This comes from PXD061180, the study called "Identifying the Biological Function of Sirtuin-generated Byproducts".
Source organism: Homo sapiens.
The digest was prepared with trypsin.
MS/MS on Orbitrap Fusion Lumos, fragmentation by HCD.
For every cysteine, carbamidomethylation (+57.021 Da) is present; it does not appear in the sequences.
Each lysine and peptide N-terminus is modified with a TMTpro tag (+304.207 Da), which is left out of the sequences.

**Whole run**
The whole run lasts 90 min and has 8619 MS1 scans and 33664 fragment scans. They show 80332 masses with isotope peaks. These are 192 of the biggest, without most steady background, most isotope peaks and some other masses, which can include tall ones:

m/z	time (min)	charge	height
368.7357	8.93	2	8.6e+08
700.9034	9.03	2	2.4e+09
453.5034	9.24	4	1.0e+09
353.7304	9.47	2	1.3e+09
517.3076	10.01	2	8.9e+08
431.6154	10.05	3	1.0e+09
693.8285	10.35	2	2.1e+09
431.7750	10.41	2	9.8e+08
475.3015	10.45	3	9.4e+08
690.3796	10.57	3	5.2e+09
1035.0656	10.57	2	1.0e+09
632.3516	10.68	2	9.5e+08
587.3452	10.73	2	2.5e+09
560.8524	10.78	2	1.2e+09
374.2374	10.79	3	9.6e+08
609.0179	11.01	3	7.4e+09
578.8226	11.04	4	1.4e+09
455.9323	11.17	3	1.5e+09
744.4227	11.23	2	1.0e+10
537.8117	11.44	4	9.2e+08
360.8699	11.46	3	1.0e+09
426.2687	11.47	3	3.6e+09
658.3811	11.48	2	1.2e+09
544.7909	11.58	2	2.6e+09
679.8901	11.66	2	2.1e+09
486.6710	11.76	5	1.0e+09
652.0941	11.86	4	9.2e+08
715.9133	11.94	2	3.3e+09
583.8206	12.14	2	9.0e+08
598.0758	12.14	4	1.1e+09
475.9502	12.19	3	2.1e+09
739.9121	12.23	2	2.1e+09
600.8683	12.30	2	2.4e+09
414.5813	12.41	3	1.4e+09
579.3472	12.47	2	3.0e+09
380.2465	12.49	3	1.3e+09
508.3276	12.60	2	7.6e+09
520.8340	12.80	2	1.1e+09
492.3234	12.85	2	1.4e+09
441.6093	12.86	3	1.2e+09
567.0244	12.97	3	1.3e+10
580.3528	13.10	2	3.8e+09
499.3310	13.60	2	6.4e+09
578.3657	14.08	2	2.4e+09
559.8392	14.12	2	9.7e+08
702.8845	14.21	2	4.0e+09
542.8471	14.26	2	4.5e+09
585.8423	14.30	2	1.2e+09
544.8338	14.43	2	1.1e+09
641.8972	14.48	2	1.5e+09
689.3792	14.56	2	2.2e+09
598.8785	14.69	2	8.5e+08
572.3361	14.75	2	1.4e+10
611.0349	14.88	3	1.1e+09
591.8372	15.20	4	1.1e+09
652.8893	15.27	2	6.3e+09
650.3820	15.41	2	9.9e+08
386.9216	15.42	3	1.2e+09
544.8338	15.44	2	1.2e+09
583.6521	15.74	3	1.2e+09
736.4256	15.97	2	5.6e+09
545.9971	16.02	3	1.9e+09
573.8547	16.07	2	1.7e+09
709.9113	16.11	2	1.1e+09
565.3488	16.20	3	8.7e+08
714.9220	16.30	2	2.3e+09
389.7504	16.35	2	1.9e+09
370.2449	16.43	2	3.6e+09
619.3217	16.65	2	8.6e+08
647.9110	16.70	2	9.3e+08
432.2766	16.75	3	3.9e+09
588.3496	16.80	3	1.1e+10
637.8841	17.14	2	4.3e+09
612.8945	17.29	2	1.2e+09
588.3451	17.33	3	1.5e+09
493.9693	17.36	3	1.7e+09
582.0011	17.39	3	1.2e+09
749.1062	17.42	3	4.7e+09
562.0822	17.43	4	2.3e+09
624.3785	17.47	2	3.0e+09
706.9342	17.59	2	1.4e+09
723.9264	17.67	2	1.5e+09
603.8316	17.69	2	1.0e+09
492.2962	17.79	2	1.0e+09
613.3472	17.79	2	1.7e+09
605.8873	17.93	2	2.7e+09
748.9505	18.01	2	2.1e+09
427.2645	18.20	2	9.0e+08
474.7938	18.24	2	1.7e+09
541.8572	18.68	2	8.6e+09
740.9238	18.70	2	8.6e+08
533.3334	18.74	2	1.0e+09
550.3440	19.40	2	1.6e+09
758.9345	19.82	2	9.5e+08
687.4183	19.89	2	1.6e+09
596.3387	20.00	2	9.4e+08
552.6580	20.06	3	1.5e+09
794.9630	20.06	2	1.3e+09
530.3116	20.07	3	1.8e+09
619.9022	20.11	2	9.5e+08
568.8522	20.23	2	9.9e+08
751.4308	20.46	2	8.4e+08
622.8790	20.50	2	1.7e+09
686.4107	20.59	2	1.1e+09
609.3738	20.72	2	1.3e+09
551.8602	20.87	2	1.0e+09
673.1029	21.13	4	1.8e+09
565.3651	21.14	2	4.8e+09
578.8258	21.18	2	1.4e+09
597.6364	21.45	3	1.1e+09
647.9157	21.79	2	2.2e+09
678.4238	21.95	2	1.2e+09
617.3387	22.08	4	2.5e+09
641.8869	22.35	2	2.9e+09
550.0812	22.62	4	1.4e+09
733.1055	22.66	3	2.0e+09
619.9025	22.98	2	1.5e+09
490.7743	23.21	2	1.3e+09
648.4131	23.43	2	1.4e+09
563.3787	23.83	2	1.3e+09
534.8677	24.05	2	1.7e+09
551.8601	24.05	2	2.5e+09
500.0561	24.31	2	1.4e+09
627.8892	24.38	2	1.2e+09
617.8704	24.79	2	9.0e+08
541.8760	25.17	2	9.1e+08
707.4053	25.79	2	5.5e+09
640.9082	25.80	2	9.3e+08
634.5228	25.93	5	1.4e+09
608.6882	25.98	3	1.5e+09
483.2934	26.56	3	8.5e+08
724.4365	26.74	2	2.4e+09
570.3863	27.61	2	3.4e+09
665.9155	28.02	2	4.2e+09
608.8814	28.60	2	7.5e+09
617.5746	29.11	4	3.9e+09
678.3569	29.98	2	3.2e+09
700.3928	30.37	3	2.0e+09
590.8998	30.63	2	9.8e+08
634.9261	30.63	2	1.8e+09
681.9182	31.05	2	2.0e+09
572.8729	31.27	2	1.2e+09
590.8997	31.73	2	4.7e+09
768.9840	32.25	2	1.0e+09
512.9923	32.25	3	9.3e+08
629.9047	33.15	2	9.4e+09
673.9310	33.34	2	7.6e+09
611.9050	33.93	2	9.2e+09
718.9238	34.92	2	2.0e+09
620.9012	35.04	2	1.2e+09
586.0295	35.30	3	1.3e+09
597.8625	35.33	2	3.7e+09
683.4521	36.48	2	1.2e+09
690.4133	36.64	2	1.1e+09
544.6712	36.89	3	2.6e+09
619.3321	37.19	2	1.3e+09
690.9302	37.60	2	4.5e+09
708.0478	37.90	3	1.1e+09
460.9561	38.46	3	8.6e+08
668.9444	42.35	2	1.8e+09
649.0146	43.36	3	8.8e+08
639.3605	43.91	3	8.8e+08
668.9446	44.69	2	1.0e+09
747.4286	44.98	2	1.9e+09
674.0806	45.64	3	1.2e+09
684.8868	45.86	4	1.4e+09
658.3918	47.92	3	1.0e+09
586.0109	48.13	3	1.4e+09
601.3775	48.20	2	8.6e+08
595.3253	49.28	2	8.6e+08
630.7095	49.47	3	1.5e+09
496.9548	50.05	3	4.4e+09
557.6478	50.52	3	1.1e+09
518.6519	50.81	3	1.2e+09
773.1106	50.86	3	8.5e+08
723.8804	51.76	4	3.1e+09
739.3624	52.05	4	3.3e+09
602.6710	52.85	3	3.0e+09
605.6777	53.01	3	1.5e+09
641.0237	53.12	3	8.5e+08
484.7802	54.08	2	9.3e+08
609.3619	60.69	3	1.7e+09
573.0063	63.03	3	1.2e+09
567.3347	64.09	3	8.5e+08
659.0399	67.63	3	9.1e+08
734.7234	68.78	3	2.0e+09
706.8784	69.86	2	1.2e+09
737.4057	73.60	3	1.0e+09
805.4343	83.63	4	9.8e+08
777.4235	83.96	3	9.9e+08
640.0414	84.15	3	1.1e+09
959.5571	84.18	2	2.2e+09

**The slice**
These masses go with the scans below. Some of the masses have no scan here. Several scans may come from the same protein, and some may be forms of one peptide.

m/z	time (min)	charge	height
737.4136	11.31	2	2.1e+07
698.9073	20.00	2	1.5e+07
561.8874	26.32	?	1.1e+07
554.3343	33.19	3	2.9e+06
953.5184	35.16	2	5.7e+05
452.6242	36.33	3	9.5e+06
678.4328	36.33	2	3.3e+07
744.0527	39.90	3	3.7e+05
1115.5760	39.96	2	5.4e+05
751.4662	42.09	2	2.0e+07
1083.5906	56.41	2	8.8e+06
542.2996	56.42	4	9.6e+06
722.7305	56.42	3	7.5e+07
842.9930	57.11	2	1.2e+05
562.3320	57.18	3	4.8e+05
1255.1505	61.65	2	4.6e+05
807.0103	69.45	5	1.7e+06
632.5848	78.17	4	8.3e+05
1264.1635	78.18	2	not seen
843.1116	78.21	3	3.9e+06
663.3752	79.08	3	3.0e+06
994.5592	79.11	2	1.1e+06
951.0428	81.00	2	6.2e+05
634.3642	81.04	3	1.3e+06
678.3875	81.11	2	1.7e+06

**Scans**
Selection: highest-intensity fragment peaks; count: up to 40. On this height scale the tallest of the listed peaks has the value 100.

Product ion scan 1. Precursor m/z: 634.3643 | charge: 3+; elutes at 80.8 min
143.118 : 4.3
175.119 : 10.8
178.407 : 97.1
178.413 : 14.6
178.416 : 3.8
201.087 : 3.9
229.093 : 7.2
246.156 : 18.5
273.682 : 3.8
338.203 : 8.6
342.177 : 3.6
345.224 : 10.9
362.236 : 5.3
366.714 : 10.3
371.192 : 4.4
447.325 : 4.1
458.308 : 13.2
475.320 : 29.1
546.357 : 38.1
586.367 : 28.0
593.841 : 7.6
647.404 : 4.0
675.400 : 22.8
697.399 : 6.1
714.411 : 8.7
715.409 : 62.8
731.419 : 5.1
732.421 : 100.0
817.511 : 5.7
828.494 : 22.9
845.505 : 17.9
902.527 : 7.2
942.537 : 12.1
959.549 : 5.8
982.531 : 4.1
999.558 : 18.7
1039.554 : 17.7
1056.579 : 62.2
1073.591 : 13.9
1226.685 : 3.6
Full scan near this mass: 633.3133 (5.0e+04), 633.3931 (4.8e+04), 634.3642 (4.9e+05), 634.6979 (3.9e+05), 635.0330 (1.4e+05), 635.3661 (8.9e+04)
Annotated peaks: [(732.421, "b5"), (715.409, "y6"), (1056.579, "y10"), (546.357, "b3"), (475.320, "b2"), (586.367, "y5"), (828.494, "y7"), (675.400, "b4"), (999.558, "y9"), (246.156, "y2"), (845.505, "b6"), (1039.554, "y10-NH3"), (1073.591, "b9"), (458.308, "y4"), (942.537, "y8"), (345.224, "y3"), (175.119, "y1"), (714.411, "b5-H2O"), (902.527, "b7"), (229.093, "int. GGN"), (697.399, "y6-H2O"), (959.549, "b8"), (817.511, "a6"), (362.236, "b1"), (371.192, "int. IEQ"), (447.325, "a2"), (982.531, "y9-NH3"), (647.404, "a4"), (201.087, "int. AE"), (1226.685, "y12"), (342.177, "int. LGGN")]
Peptide: GLAEGLGGNIEQLVAR [99%]
Source protein: Transportin-1 (TNPO1, Q92973)

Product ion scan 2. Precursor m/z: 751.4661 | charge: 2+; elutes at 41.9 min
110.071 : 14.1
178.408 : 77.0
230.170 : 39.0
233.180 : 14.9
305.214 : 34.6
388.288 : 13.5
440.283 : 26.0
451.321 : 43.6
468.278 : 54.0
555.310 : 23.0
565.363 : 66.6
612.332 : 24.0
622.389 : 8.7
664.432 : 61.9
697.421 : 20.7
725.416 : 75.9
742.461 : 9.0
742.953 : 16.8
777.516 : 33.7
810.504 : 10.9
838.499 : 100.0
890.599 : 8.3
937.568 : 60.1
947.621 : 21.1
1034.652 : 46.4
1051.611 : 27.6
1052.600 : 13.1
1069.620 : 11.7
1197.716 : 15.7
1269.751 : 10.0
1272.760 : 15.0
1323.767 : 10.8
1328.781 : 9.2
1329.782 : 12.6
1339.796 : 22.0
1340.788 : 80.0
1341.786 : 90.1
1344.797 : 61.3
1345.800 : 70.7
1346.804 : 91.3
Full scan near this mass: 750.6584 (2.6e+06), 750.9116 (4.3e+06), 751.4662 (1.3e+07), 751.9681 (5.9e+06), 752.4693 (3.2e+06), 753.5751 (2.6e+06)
Annotated peaks: [(838.499, "b5"), (725.416, "b4"), (565.363, "y2"), (664.432, "y3"), (937.568, "b6"), (468.278, "b1"), (1034.652, "y7"), (451.321, "y1"), (305.214, "whole tag"), (777.516, "y4"), (1051.611, "b7"), (440.283, "a1"), (612.332, "b3"), (555.310, "b2"), (947.621, "y6"), (697.421, "a4"), (742.953, "precursor-NH3^2+"), (810.504, "a5"), (742.461, "precursor-H2O^2+"), (890.599, "y5")]
Peptide: YSGLIVNK [99%]
Source protein: Dipeptidyl peptidase 9 (DPP9, Q86TI2)

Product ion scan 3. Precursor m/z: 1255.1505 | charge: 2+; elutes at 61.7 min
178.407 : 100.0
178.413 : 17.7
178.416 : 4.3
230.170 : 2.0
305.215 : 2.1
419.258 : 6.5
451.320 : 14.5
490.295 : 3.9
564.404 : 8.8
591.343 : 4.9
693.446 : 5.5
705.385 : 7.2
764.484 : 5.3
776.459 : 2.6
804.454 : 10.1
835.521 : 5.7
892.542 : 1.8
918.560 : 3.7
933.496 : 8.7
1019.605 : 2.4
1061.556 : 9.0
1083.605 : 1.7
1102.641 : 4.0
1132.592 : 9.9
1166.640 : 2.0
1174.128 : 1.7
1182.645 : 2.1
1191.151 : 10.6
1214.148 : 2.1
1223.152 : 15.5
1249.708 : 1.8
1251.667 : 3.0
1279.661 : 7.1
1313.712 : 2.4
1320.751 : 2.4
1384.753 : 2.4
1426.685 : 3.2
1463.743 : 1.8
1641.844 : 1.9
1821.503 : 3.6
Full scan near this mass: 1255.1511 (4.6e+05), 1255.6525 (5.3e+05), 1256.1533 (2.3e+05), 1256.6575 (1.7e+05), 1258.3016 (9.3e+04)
Annotated peaks: [(1223.152, "precursor-CH4SO^2+"), (451.320, "y1"), (804.454, "b5"), (1132.592, "b8"), (1061.556, "b7"), (564.404, "y2"), (933.496, "b6"), (705.385, "b4"), (1279.661, "b9"), (419.258, "b1"), (835.521, "y5"), (693.446, "y3"), (764.484, "y4"), (591.343, "b3"), (490.295, "b2"), (918.560, "y6-CH4SO"), (1426.685, "b10"), (1251.667, "a9"), (776.459, "a5"), (1384.753, "y10-CH4SO"), (1019.605, "y7-CH4SO"), (1313.712, "y9-CH4SO"), (305.215, "whole tag"), (1166.640, "y8-CH4SO"), (1641.844, "y12-CH4SO"), (1463.743, "b11-CH4SO"), (1083.605, "y7")]
Peptide: NATNVEQAFM[Oxidation]TM[Oxidation]AAEIK [98%]
Source protein: Ras-related protein Rab-1B (RAB1B, Q9H0U4) (or a close relative)

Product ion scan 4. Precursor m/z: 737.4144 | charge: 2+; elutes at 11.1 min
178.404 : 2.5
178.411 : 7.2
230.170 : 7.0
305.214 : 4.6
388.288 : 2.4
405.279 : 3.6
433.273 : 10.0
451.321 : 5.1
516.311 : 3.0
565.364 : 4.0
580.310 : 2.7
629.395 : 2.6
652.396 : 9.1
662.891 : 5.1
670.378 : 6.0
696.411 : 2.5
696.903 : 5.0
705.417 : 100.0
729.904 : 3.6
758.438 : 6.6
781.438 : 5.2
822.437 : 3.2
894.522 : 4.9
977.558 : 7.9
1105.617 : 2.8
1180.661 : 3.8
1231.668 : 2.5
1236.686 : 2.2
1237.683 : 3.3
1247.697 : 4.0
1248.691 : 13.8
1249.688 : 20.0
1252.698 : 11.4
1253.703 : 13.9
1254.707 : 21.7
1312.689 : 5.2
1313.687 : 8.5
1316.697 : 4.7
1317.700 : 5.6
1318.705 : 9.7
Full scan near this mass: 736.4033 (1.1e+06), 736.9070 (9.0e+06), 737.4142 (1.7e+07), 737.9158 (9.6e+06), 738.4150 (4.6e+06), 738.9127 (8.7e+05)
Annotated peaks: [(705.417, "precursor-CH4SO^2+"), (433.273, "b1"), (652.396, "y3"), (977.558, "y6-CH4SO"), (758.438, "b4-CH4SO"), (781.438, "y4"), (451.321, "y1"), (894.522, "y5"), (305.214, "whole tag"), (565.364, "y2"), (405.279, "a1"), (822.437, "b4"), (516.311, "b2-CH4SO"), (580.310, "b2"), (629.395, "b3-CH4SO")]
Peptide: QM[Oxidation]LESNK [90%]
Source protein: AP-3 complex subunit beta-1 (AP3B1, O00203)

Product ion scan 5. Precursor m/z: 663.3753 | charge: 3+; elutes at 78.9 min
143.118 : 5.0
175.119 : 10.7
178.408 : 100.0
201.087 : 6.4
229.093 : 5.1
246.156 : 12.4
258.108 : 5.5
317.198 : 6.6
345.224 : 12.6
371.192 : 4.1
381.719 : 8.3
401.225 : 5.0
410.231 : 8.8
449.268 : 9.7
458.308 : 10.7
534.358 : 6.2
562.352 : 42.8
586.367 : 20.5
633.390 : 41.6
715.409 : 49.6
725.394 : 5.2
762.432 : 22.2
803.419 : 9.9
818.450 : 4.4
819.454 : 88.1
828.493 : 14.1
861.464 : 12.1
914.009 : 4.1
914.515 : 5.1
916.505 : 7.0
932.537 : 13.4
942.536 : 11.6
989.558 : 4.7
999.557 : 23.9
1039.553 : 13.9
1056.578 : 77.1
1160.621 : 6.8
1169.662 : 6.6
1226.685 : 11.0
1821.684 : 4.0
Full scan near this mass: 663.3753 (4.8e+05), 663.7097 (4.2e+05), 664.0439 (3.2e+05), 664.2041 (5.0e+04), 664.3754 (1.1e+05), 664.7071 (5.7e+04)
Against scan 1, the neutral mass is about 87.03 Da heavier. The peaks in common include that scan's y4, y5, y6, y7, y8, y9, y10 and y12. Moved by the same mass: that scan's b1 to 449.268 (b2 here), b2 to 562.352 (b3 here), b3 to 633.390 (b4 here), b4 to 762.432 (b5 here), b5 to 819.454 (b6 here).
Annotated peaks: [(819.454, "b6"), (1056.578, "y10"), (715.409, "y6"), (562.352, "b3"), (633.390, "b4"), (999.557, "y9"), (762.432, "b5"), (586.367, "y5"), (828.493, "y7"), (1039.553, "y10-NH3"), (932.537, "b7"), (345.224, "y3"), (246.156, "y2"), (942.536, "y8"), (1226.685, "y12"), (175.119, "y1"), (458.308, "y4"), (449.268, "b2"), (1160.621, "b10"), (1169.662, "y11"), (201.087, "int. AE"), (534.358, "a3"), (258.108, "int. EQ"), (229.093, "int. GGN"), (989.558, "b8"), (371.192, "int. IEQ")]
Peptide: SGLAEGLGGNIEQLVAR [99%]
Source protein: Transportin-1 (TNPO1, Q92973)

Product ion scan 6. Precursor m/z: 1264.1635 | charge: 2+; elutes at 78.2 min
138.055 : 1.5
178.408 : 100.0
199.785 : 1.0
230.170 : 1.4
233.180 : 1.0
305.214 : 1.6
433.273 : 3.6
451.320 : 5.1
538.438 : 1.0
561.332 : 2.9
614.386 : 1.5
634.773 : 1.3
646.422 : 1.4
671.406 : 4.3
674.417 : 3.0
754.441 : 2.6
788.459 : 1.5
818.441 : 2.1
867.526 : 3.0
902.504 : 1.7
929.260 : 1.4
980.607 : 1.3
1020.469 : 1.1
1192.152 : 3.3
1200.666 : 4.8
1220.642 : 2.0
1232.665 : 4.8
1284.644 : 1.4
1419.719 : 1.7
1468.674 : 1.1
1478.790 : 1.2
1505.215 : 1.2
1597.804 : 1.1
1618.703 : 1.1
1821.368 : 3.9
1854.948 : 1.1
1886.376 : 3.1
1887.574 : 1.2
Annotated peaks: [(451.320, "y1"), (671.406, "y3"), (433.273, "b1"), (867.526, "y5-CH4SO"), (674.417, "b3"), (561.332, "b2"), (754.441, "y4-CH4SO"), (818.441, "y4"), (1419.719, "b10-CH4SO"), (902.504, "b5"), (305.214, "whole tag"), (788.459, "b4"), (614.386, "y2"), (646.422, "a3"), (980.607, "y6-CH4SO"), (1478.790, "y10")]
Peptide: QQLNNM[Oxidation]SFAEIIM[Oxidation]GYK [99%]
Source protein: Signal transducer and activator of transcription 3 (STAT3, P40763)

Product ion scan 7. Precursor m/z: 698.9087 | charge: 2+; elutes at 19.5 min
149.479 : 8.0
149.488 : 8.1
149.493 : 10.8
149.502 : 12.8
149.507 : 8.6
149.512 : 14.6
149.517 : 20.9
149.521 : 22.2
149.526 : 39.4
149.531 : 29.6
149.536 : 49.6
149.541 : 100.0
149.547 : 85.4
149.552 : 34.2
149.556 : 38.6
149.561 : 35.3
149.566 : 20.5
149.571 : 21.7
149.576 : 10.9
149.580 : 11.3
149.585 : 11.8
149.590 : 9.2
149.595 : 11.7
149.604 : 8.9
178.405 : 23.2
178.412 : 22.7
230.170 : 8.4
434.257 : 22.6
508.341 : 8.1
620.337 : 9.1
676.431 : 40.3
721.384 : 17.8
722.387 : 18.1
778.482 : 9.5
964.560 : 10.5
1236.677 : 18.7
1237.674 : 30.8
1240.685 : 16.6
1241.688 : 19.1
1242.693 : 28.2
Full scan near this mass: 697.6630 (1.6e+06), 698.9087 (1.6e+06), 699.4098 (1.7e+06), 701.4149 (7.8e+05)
Annotated peaks: [(676.431, "y4"), (434.257, "b1"), (721.384, "b3"), (620.337, "b2"), (508.341, "y2")]
Peptide: EWTPAGK [90%]
Source protein: AP-3 complex subunit beta-1 (AP3B1, O00203)

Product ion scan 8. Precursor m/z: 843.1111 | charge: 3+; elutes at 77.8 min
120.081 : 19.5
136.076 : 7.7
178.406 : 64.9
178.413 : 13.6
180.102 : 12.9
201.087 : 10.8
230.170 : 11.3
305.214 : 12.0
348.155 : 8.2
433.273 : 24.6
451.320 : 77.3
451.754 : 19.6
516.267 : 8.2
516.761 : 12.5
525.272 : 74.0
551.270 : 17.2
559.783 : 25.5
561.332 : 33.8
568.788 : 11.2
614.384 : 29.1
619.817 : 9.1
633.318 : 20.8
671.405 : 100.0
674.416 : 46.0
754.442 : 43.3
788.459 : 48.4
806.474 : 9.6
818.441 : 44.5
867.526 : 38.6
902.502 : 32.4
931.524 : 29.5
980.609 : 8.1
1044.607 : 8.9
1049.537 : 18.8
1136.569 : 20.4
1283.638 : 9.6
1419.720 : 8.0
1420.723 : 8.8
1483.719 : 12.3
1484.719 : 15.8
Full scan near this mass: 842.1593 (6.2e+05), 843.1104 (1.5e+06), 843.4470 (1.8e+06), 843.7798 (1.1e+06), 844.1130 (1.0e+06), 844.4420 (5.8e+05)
Same neutral mass as scan 6, at another charge and at about the same time. The peaks in common include that scan's b2, b3, b4, b5, y1, y2, y3 and y4.
Annotated peaks: [(671.405, "y3"), (451.320, "y1"), (788.459, "b4"), (674.416, "b3"), (818.441, "y4"), (754.442, "y4-CH4SO"), (867.526, "y5-CH4SO"), (561.332, "b2"), (902.502, "b5"), (931.524, "y5"), (614.384, "y2"), (433.273, "b1"), (1136.569, "b7"), (120.081, "imm(F)"), (1049.537, "b6"), (1484.719, "b10 isotope"), (1483.719, "b10"), (305.214, "whole tag"), (201.087, "int. AE"), (1283.638, "b8"), (1044.607, "y6"), (1420.723, "b10-CH4SO isotope"), (348.155, "int. FAE"), (980.609, "y6-CH4SO"), (1419.720, "b10-CH4SO"), (136.076, "imm(Y)")]
Peptide: QQLNNM[Oxidation]SFAEIIM[Oxidation]GYK [99%]
Source protein: Signal transducer and activator of transcription 3 (STAT3, P40763)

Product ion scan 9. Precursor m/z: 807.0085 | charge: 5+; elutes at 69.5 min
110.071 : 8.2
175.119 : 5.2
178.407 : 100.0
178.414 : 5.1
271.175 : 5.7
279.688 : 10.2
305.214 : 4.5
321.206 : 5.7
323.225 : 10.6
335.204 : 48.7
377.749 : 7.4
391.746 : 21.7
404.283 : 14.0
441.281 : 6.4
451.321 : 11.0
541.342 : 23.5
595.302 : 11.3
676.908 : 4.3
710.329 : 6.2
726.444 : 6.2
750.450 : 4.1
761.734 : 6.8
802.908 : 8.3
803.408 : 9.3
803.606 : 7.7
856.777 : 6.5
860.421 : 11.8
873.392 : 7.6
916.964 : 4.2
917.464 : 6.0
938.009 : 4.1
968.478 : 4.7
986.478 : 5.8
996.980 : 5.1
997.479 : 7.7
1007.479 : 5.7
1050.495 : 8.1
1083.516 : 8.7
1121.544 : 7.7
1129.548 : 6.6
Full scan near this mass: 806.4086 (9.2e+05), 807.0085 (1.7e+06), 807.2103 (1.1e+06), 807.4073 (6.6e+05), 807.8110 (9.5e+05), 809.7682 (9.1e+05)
Annotated peaks: none
Peptide: not identified

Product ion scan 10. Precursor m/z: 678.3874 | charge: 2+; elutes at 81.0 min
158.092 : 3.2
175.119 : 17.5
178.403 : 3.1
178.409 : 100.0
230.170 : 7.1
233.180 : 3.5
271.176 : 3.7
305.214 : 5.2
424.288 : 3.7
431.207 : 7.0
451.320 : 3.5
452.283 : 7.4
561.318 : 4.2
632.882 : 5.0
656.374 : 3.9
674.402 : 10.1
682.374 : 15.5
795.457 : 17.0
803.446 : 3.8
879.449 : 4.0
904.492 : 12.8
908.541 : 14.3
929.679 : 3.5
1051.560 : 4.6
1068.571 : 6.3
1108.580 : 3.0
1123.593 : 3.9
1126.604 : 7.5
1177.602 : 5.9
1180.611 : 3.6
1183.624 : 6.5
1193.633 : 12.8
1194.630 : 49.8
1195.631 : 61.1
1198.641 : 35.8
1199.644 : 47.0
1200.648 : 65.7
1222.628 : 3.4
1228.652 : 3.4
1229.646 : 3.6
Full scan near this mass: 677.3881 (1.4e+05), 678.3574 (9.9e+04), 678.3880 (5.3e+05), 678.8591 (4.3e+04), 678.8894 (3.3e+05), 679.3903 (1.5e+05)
Annotated peaks: [(175.119, "y1"), (795.457, "b4"), (682.374, "b3"), (908.541, "b5"), (904.492, "y7"), (674.402, "y5"), (452.283, "b1"), (431.207, "y3-NH3"), (1068.571, "b6"), (305.214, "whole tag"), (561.318, "y4"), (803.446, "y6"), (271.176, "y2-NH3"), (424.288, "a1"), (158.092, "y1-NH3")]
Peptide: FTEILCLR [99%]
Source protein: Annexin A3 (ANXA3, P12429)

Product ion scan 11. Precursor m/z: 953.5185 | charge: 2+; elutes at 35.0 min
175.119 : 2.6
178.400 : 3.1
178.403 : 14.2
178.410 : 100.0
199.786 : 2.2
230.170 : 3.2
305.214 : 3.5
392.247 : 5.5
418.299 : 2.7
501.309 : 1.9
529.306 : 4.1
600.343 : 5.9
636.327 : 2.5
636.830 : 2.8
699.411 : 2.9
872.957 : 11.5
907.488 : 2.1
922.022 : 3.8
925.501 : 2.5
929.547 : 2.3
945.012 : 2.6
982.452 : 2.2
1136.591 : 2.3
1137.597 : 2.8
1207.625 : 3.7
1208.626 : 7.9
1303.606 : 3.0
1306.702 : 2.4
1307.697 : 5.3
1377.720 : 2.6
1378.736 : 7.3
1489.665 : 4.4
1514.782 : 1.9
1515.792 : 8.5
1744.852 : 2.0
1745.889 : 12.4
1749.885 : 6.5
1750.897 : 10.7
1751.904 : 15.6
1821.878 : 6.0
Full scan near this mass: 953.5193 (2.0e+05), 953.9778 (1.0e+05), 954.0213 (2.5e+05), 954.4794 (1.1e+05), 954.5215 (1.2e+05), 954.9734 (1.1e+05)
Annotated peaks: [(600.343, "b3"), (392.247, "b1"), (529.306, "b2"), (1207.625, "y10"), (305.214, "whole tag"), (699.411, "b4"), (636.830, "b9^2+ isotope"), (1137.597, "y9 isotope"), (945.012, "precursor-NH3^2+"), (1377.720, "y12"), (175.119, "y1"), (636.327, "b9^2+"), (1306.702, "y11"), (1136.591, "y9"), (1514.782, "y13"), (501.309, "a2")]
Peptide: SHAVACVNQFIISR [90%]
Source protein: Transportin-1 (TNPO1, Q92973)

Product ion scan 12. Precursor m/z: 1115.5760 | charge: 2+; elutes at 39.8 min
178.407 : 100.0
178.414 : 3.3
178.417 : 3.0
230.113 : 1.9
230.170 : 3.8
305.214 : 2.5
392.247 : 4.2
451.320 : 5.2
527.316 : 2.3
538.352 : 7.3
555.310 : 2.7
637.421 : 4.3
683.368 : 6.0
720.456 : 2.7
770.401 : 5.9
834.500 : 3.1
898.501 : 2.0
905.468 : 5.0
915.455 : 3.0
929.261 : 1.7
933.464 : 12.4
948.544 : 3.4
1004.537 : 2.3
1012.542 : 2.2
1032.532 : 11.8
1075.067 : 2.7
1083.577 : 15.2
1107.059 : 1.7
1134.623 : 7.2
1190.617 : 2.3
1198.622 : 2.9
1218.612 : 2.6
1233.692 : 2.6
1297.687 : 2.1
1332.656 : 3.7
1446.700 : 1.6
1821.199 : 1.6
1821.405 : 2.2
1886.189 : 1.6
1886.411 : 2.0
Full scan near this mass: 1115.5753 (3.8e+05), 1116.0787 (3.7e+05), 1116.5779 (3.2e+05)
Annotated peaks: [(1083.577, "precursor-CH4SO^2+"), (933.464, "b5"), (1032.532, "b6"), (538.352, "y2"), (1134.623, "y7-CH4SO"), (683.368, "b3"), (770.401, "b4"), (451.320, "y1"), (905.468, "a5"), (637.421, "y3"), (392.247, "b1"), (1332.656, "b8"), (948.544, "y6-CH4SO"), (834.500, "y5-CH4SO"), (915.455, "b5-H2O"), (1198.622, "y7"), (720.456, "y4-CH4SO"), (555.310, "b2"), (1218.612, "b7"), (1233.692, "y8-CH4SO"), (305.214, "whole tag"), (527.316, "a2"), (1190.617, "a7"), (1004.537, "a6"), (1012.542, "y6"), (1297.687, "y8"), (898.501, "y5"), (1107.059, "precursor-NH3^2+"), (1446.700, "b9")]
Peptide: SYQSYVWNNM[Oxidation]VSK [99%]
Source protein: Pseudouridylate synthase 7 homolog (PUS7, Q96PZ0)

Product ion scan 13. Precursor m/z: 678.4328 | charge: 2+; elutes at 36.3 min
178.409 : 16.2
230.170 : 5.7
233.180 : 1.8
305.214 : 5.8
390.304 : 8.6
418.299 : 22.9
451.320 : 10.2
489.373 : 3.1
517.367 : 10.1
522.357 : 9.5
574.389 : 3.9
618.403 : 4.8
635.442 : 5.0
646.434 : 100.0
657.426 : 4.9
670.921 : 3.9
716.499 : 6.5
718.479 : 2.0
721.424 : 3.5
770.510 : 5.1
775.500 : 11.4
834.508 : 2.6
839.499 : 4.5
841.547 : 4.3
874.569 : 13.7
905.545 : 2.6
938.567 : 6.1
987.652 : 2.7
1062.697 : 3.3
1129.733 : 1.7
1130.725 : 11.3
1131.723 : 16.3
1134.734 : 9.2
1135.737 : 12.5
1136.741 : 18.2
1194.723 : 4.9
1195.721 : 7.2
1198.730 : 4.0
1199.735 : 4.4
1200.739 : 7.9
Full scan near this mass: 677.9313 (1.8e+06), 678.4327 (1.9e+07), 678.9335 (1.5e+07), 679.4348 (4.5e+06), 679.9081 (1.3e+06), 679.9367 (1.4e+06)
Annotated peaks: [(646.434, "precursor-CH4SO^2+"), (418.299, "b1"), (874.569, "y6-CH4SO"), (775.500, "y5-CH4SO"), (451.320, "y1"), (517.367, "b2"), (522.357, "y2"), (390.304, "a1"), (938.567, "y6"), (305.214, "whole tag"), (770.510, "b5-CH4SO"), (635.442, "y3"), (657.426, "b4-CH4SO"), (839.499, "y5"), (841.547, "b6-CH4SO"), (574.389, "b3"), (721.424, "b4"), (489.373, "a2"), (834.508, "b5"), (905.545, "b6"), (718.479, "y4-CH4SO")]
Peptide: IVGM[Oxidation]IAK [99%]
Source protein: AP-3 complex subunit beta-1 (AP3B1, O00203)

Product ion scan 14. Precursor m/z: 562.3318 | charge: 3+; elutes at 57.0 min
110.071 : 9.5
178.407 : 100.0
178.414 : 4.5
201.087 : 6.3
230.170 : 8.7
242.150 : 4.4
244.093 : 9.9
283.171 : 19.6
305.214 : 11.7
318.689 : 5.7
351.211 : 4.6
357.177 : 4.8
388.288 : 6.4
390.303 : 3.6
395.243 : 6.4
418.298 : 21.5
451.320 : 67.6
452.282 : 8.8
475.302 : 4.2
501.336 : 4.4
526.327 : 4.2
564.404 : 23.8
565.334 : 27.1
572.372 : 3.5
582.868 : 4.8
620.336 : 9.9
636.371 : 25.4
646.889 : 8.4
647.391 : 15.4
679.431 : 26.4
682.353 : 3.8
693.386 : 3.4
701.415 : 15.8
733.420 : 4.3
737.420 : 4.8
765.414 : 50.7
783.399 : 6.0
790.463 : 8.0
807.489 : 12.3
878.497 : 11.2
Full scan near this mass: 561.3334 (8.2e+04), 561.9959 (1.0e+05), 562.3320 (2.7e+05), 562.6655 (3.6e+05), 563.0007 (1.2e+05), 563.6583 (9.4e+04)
Annotated peaks: [(451.320, "y1"), (765.414, "b4"), (565.334, "b2"), (679.431, "y3"), (636.371, "b3"), (564.404, "y2"), (418.298, "b1"), (701.415, "b4-CH4SO"), (807.489, "y4"), (305.214, "whole tag"), (878.497, "b5"), (244.093, "int. QD"), (790.463, "y4-NH3"), (395.243, "y4-H2O^2+"), (201.087, "int. AE"), (737.420, "a4"), (357.177, "int. IQD"), (242.150, "int. IQ"), (501.336, "b2-CH4SO"), (390.303, "a1"), (572.372, "b3-CH4SO")]
Peptide: LM[Oxidation]AEIQDLK [99%]
Source protein: THO complex subunit 5 (THOC5, Q13769)

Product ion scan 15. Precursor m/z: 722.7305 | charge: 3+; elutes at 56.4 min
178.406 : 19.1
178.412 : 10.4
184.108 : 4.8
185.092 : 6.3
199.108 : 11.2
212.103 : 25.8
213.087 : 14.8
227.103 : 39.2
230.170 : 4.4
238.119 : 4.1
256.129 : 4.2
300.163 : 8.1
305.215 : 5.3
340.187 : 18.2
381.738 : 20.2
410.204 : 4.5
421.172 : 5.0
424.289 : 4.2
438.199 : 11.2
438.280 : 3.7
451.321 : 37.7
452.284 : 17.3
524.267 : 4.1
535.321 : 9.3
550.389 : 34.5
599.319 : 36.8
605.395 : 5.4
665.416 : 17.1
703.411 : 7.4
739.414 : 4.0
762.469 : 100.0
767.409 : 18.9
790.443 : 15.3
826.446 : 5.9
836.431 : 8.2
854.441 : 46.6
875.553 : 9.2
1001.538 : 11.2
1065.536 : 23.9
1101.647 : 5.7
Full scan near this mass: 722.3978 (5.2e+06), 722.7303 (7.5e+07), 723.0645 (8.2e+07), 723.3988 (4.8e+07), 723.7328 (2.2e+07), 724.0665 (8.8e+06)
Annotated peaks: [(762.469, "y4"), (854.441, "b5"), (227.103, "int. PE"), (451.321, "y1"), (599.319, "b2"), (550.389, "y2"), (212.103, "int. PN"), (1065.536, "b7"), (381.738, "y4^2+"), (767.409, "b4"), (340.187, "int. PEL"), (452.284, "b1"), (665.416, "y3"), (790.443, "b5-CH4SO"), (213.087, "int. PD"), (1001.538, "b7-CH4SO"), (438.199, "int. PNPE"), (199.108, "int. PE-CO"), (535.321, "b2-CH4SO"), (875.553, "y5"), (836.431, "b5-H2O"), (703.411, "b4-CH4SO"), (185.092, "int. SP"), (826.446, "a5"), (1101.647, "y7"), (305.215, "whole tag"), (184.108, "int. PN-CO"), (424.289, "a1"), (256.129, "int. PAS"), (238.119, "int. PAS-H2O"), (739.414, "a4"), (438.280, "y5^2+")]
Peptide: FM[Oxidation]PASPNPELPDVK [99%]
Source protein: Vitamin D-binding protein (GC, Q3MHN5, Bos taurus), a common contaminant

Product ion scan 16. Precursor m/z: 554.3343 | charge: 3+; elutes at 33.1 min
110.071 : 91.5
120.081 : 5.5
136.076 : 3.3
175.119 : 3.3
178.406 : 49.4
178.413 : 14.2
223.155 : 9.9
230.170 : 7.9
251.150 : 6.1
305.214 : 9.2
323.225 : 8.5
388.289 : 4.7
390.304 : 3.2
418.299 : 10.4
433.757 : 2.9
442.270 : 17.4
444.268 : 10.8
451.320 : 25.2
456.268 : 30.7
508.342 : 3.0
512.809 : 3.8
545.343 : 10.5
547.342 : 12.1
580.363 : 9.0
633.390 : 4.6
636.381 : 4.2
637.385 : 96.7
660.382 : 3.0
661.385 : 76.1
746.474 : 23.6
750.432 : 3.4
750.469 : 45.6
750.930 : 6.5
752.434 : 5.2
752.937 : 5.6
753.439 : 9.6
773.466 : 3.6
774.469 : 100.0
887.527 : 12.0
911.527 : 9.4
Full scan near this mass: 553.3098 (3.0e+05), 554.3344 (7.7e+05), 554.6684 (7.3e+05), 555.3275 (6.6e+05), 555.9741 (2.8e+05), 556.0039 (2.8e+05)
Annotated peaks: [(774.469, "b4"), (637.385, "y3"), (110.071, "imm(H)"), (661.385, "b3"), (750.469, "y4"), (456.268, "b5^2+"), (451.320, "y1"), (746.474, "a4"), (547.342, "b2"), (887.527, "y5"), (444.268, "y5^2+"), (418.299, "b1"), (223.155, "int. IH-CO"), (911.527, "b5"), (305.214, "whole tag"), (580.363, "y2"), (251.150, "int. IH"), (633.390, "a3"), (512.809, "b6^2+"), (390.304, "a1")]
Peptide: IENIHIGEK [99%]
Source protein: AP-3 complex subunit beta-1 (AP3B1, O00203)

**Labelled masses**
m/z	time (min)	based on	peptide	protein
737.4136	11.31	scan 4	QM[Oxidation]LESNK	AP3B1
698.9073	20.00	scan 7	EWTPAGK	AP3B1
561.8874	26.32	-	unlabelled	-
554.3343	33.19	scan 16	IENIHIGEK	AP3B1
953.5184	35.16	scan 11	SHAVACVNQFIISR	TNPO1
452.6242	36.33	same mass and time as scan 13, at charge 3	IVGM[Oxidation]IAK	AP3B1
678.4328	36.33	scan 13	IVGM[Oxidation]IAK	AP3B1
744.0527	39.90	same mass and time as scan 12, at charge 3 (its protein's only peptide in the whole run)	SYQSYVWNNM[Oxidation]VSK	PUS7 (rests on one peptide)
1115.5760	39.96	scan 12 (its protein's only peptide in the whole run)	SYQSYVWNNM[Oxidation]VSK	PUS7 (rests on one peptide)
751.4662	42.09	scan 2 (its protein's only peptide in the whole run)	YSGLIVNK	DPP9 (rests on one peptide)
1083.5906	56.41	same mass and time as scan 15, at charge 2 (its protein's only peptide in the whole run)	FM[Oxidation]PASPNPELPDVK	GC of Bos taurus, a contaminant (rests on one peptide)
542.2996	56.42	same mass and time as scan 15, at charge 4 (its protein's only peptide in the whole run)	FM[Oxidation]PASPNPELPDVK	GC of Bos taurus, a contaminant (rests on one peptide)
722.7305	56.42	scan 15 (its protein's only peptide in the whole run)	FM[Oxidation]PASPNPELPDVK	GC of Bos taurus, a contaminant (rests on one peptide)
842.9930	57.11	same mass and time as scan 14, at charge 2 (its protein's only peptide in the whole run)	LM[Oxidation]AEIQDLK	THOC5 (rests on one peptide)
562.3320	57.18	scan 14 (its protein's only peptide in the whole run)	LM[Oxidation]AEIQDLK	THOC5 (rests on one peptide)
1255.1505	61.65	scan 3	NATNVEQAFM[Oxidation]TM[Oxidation]AAEIK	RAB1B (or a close relative)
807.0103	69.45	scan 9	unlabelled	-
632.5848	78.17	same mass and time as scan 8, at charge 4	QQLNNM[Oxidation]SFAEIIM[Oxidation]GYK	STAT3
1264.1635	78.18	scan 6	QQLNNM[Oxidation]SFAEIIM[Oxidation]GYK	STAT3
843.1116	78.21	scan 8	QQLNNM[Oxidation]SFAEIIM[Oxidation]GYK	STAT3
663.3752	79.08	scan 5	SGLAEGLGGNIEQLVAR	TNPO1
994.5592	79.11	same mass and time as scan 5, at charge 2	SGLAEGLGGNIEQLVAR	TNPO1
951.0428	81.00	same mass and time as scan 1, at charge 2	GLAEGLGGNIEQLVAR	TNPO1
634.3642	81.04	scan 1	GLAEGLGGNIEQLVAR	TNPO1
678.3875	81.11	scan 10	FTEILCLR	ANXA3

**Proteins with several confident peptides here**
- Scans 1, 5 and 11: 3 peptides of Transportin-1 (TNPO1, Q92973). These scans cover residues 200-213 and 657-673 of its 898 residues.
- Scans 4, 7, 13 and 16: 4 peptides of AP-3 complex subunit beta-1 (AP3B1, O00203). These scans cover residues 49-55, 66-72, 659-665 and 914-922 of its 1094 residues.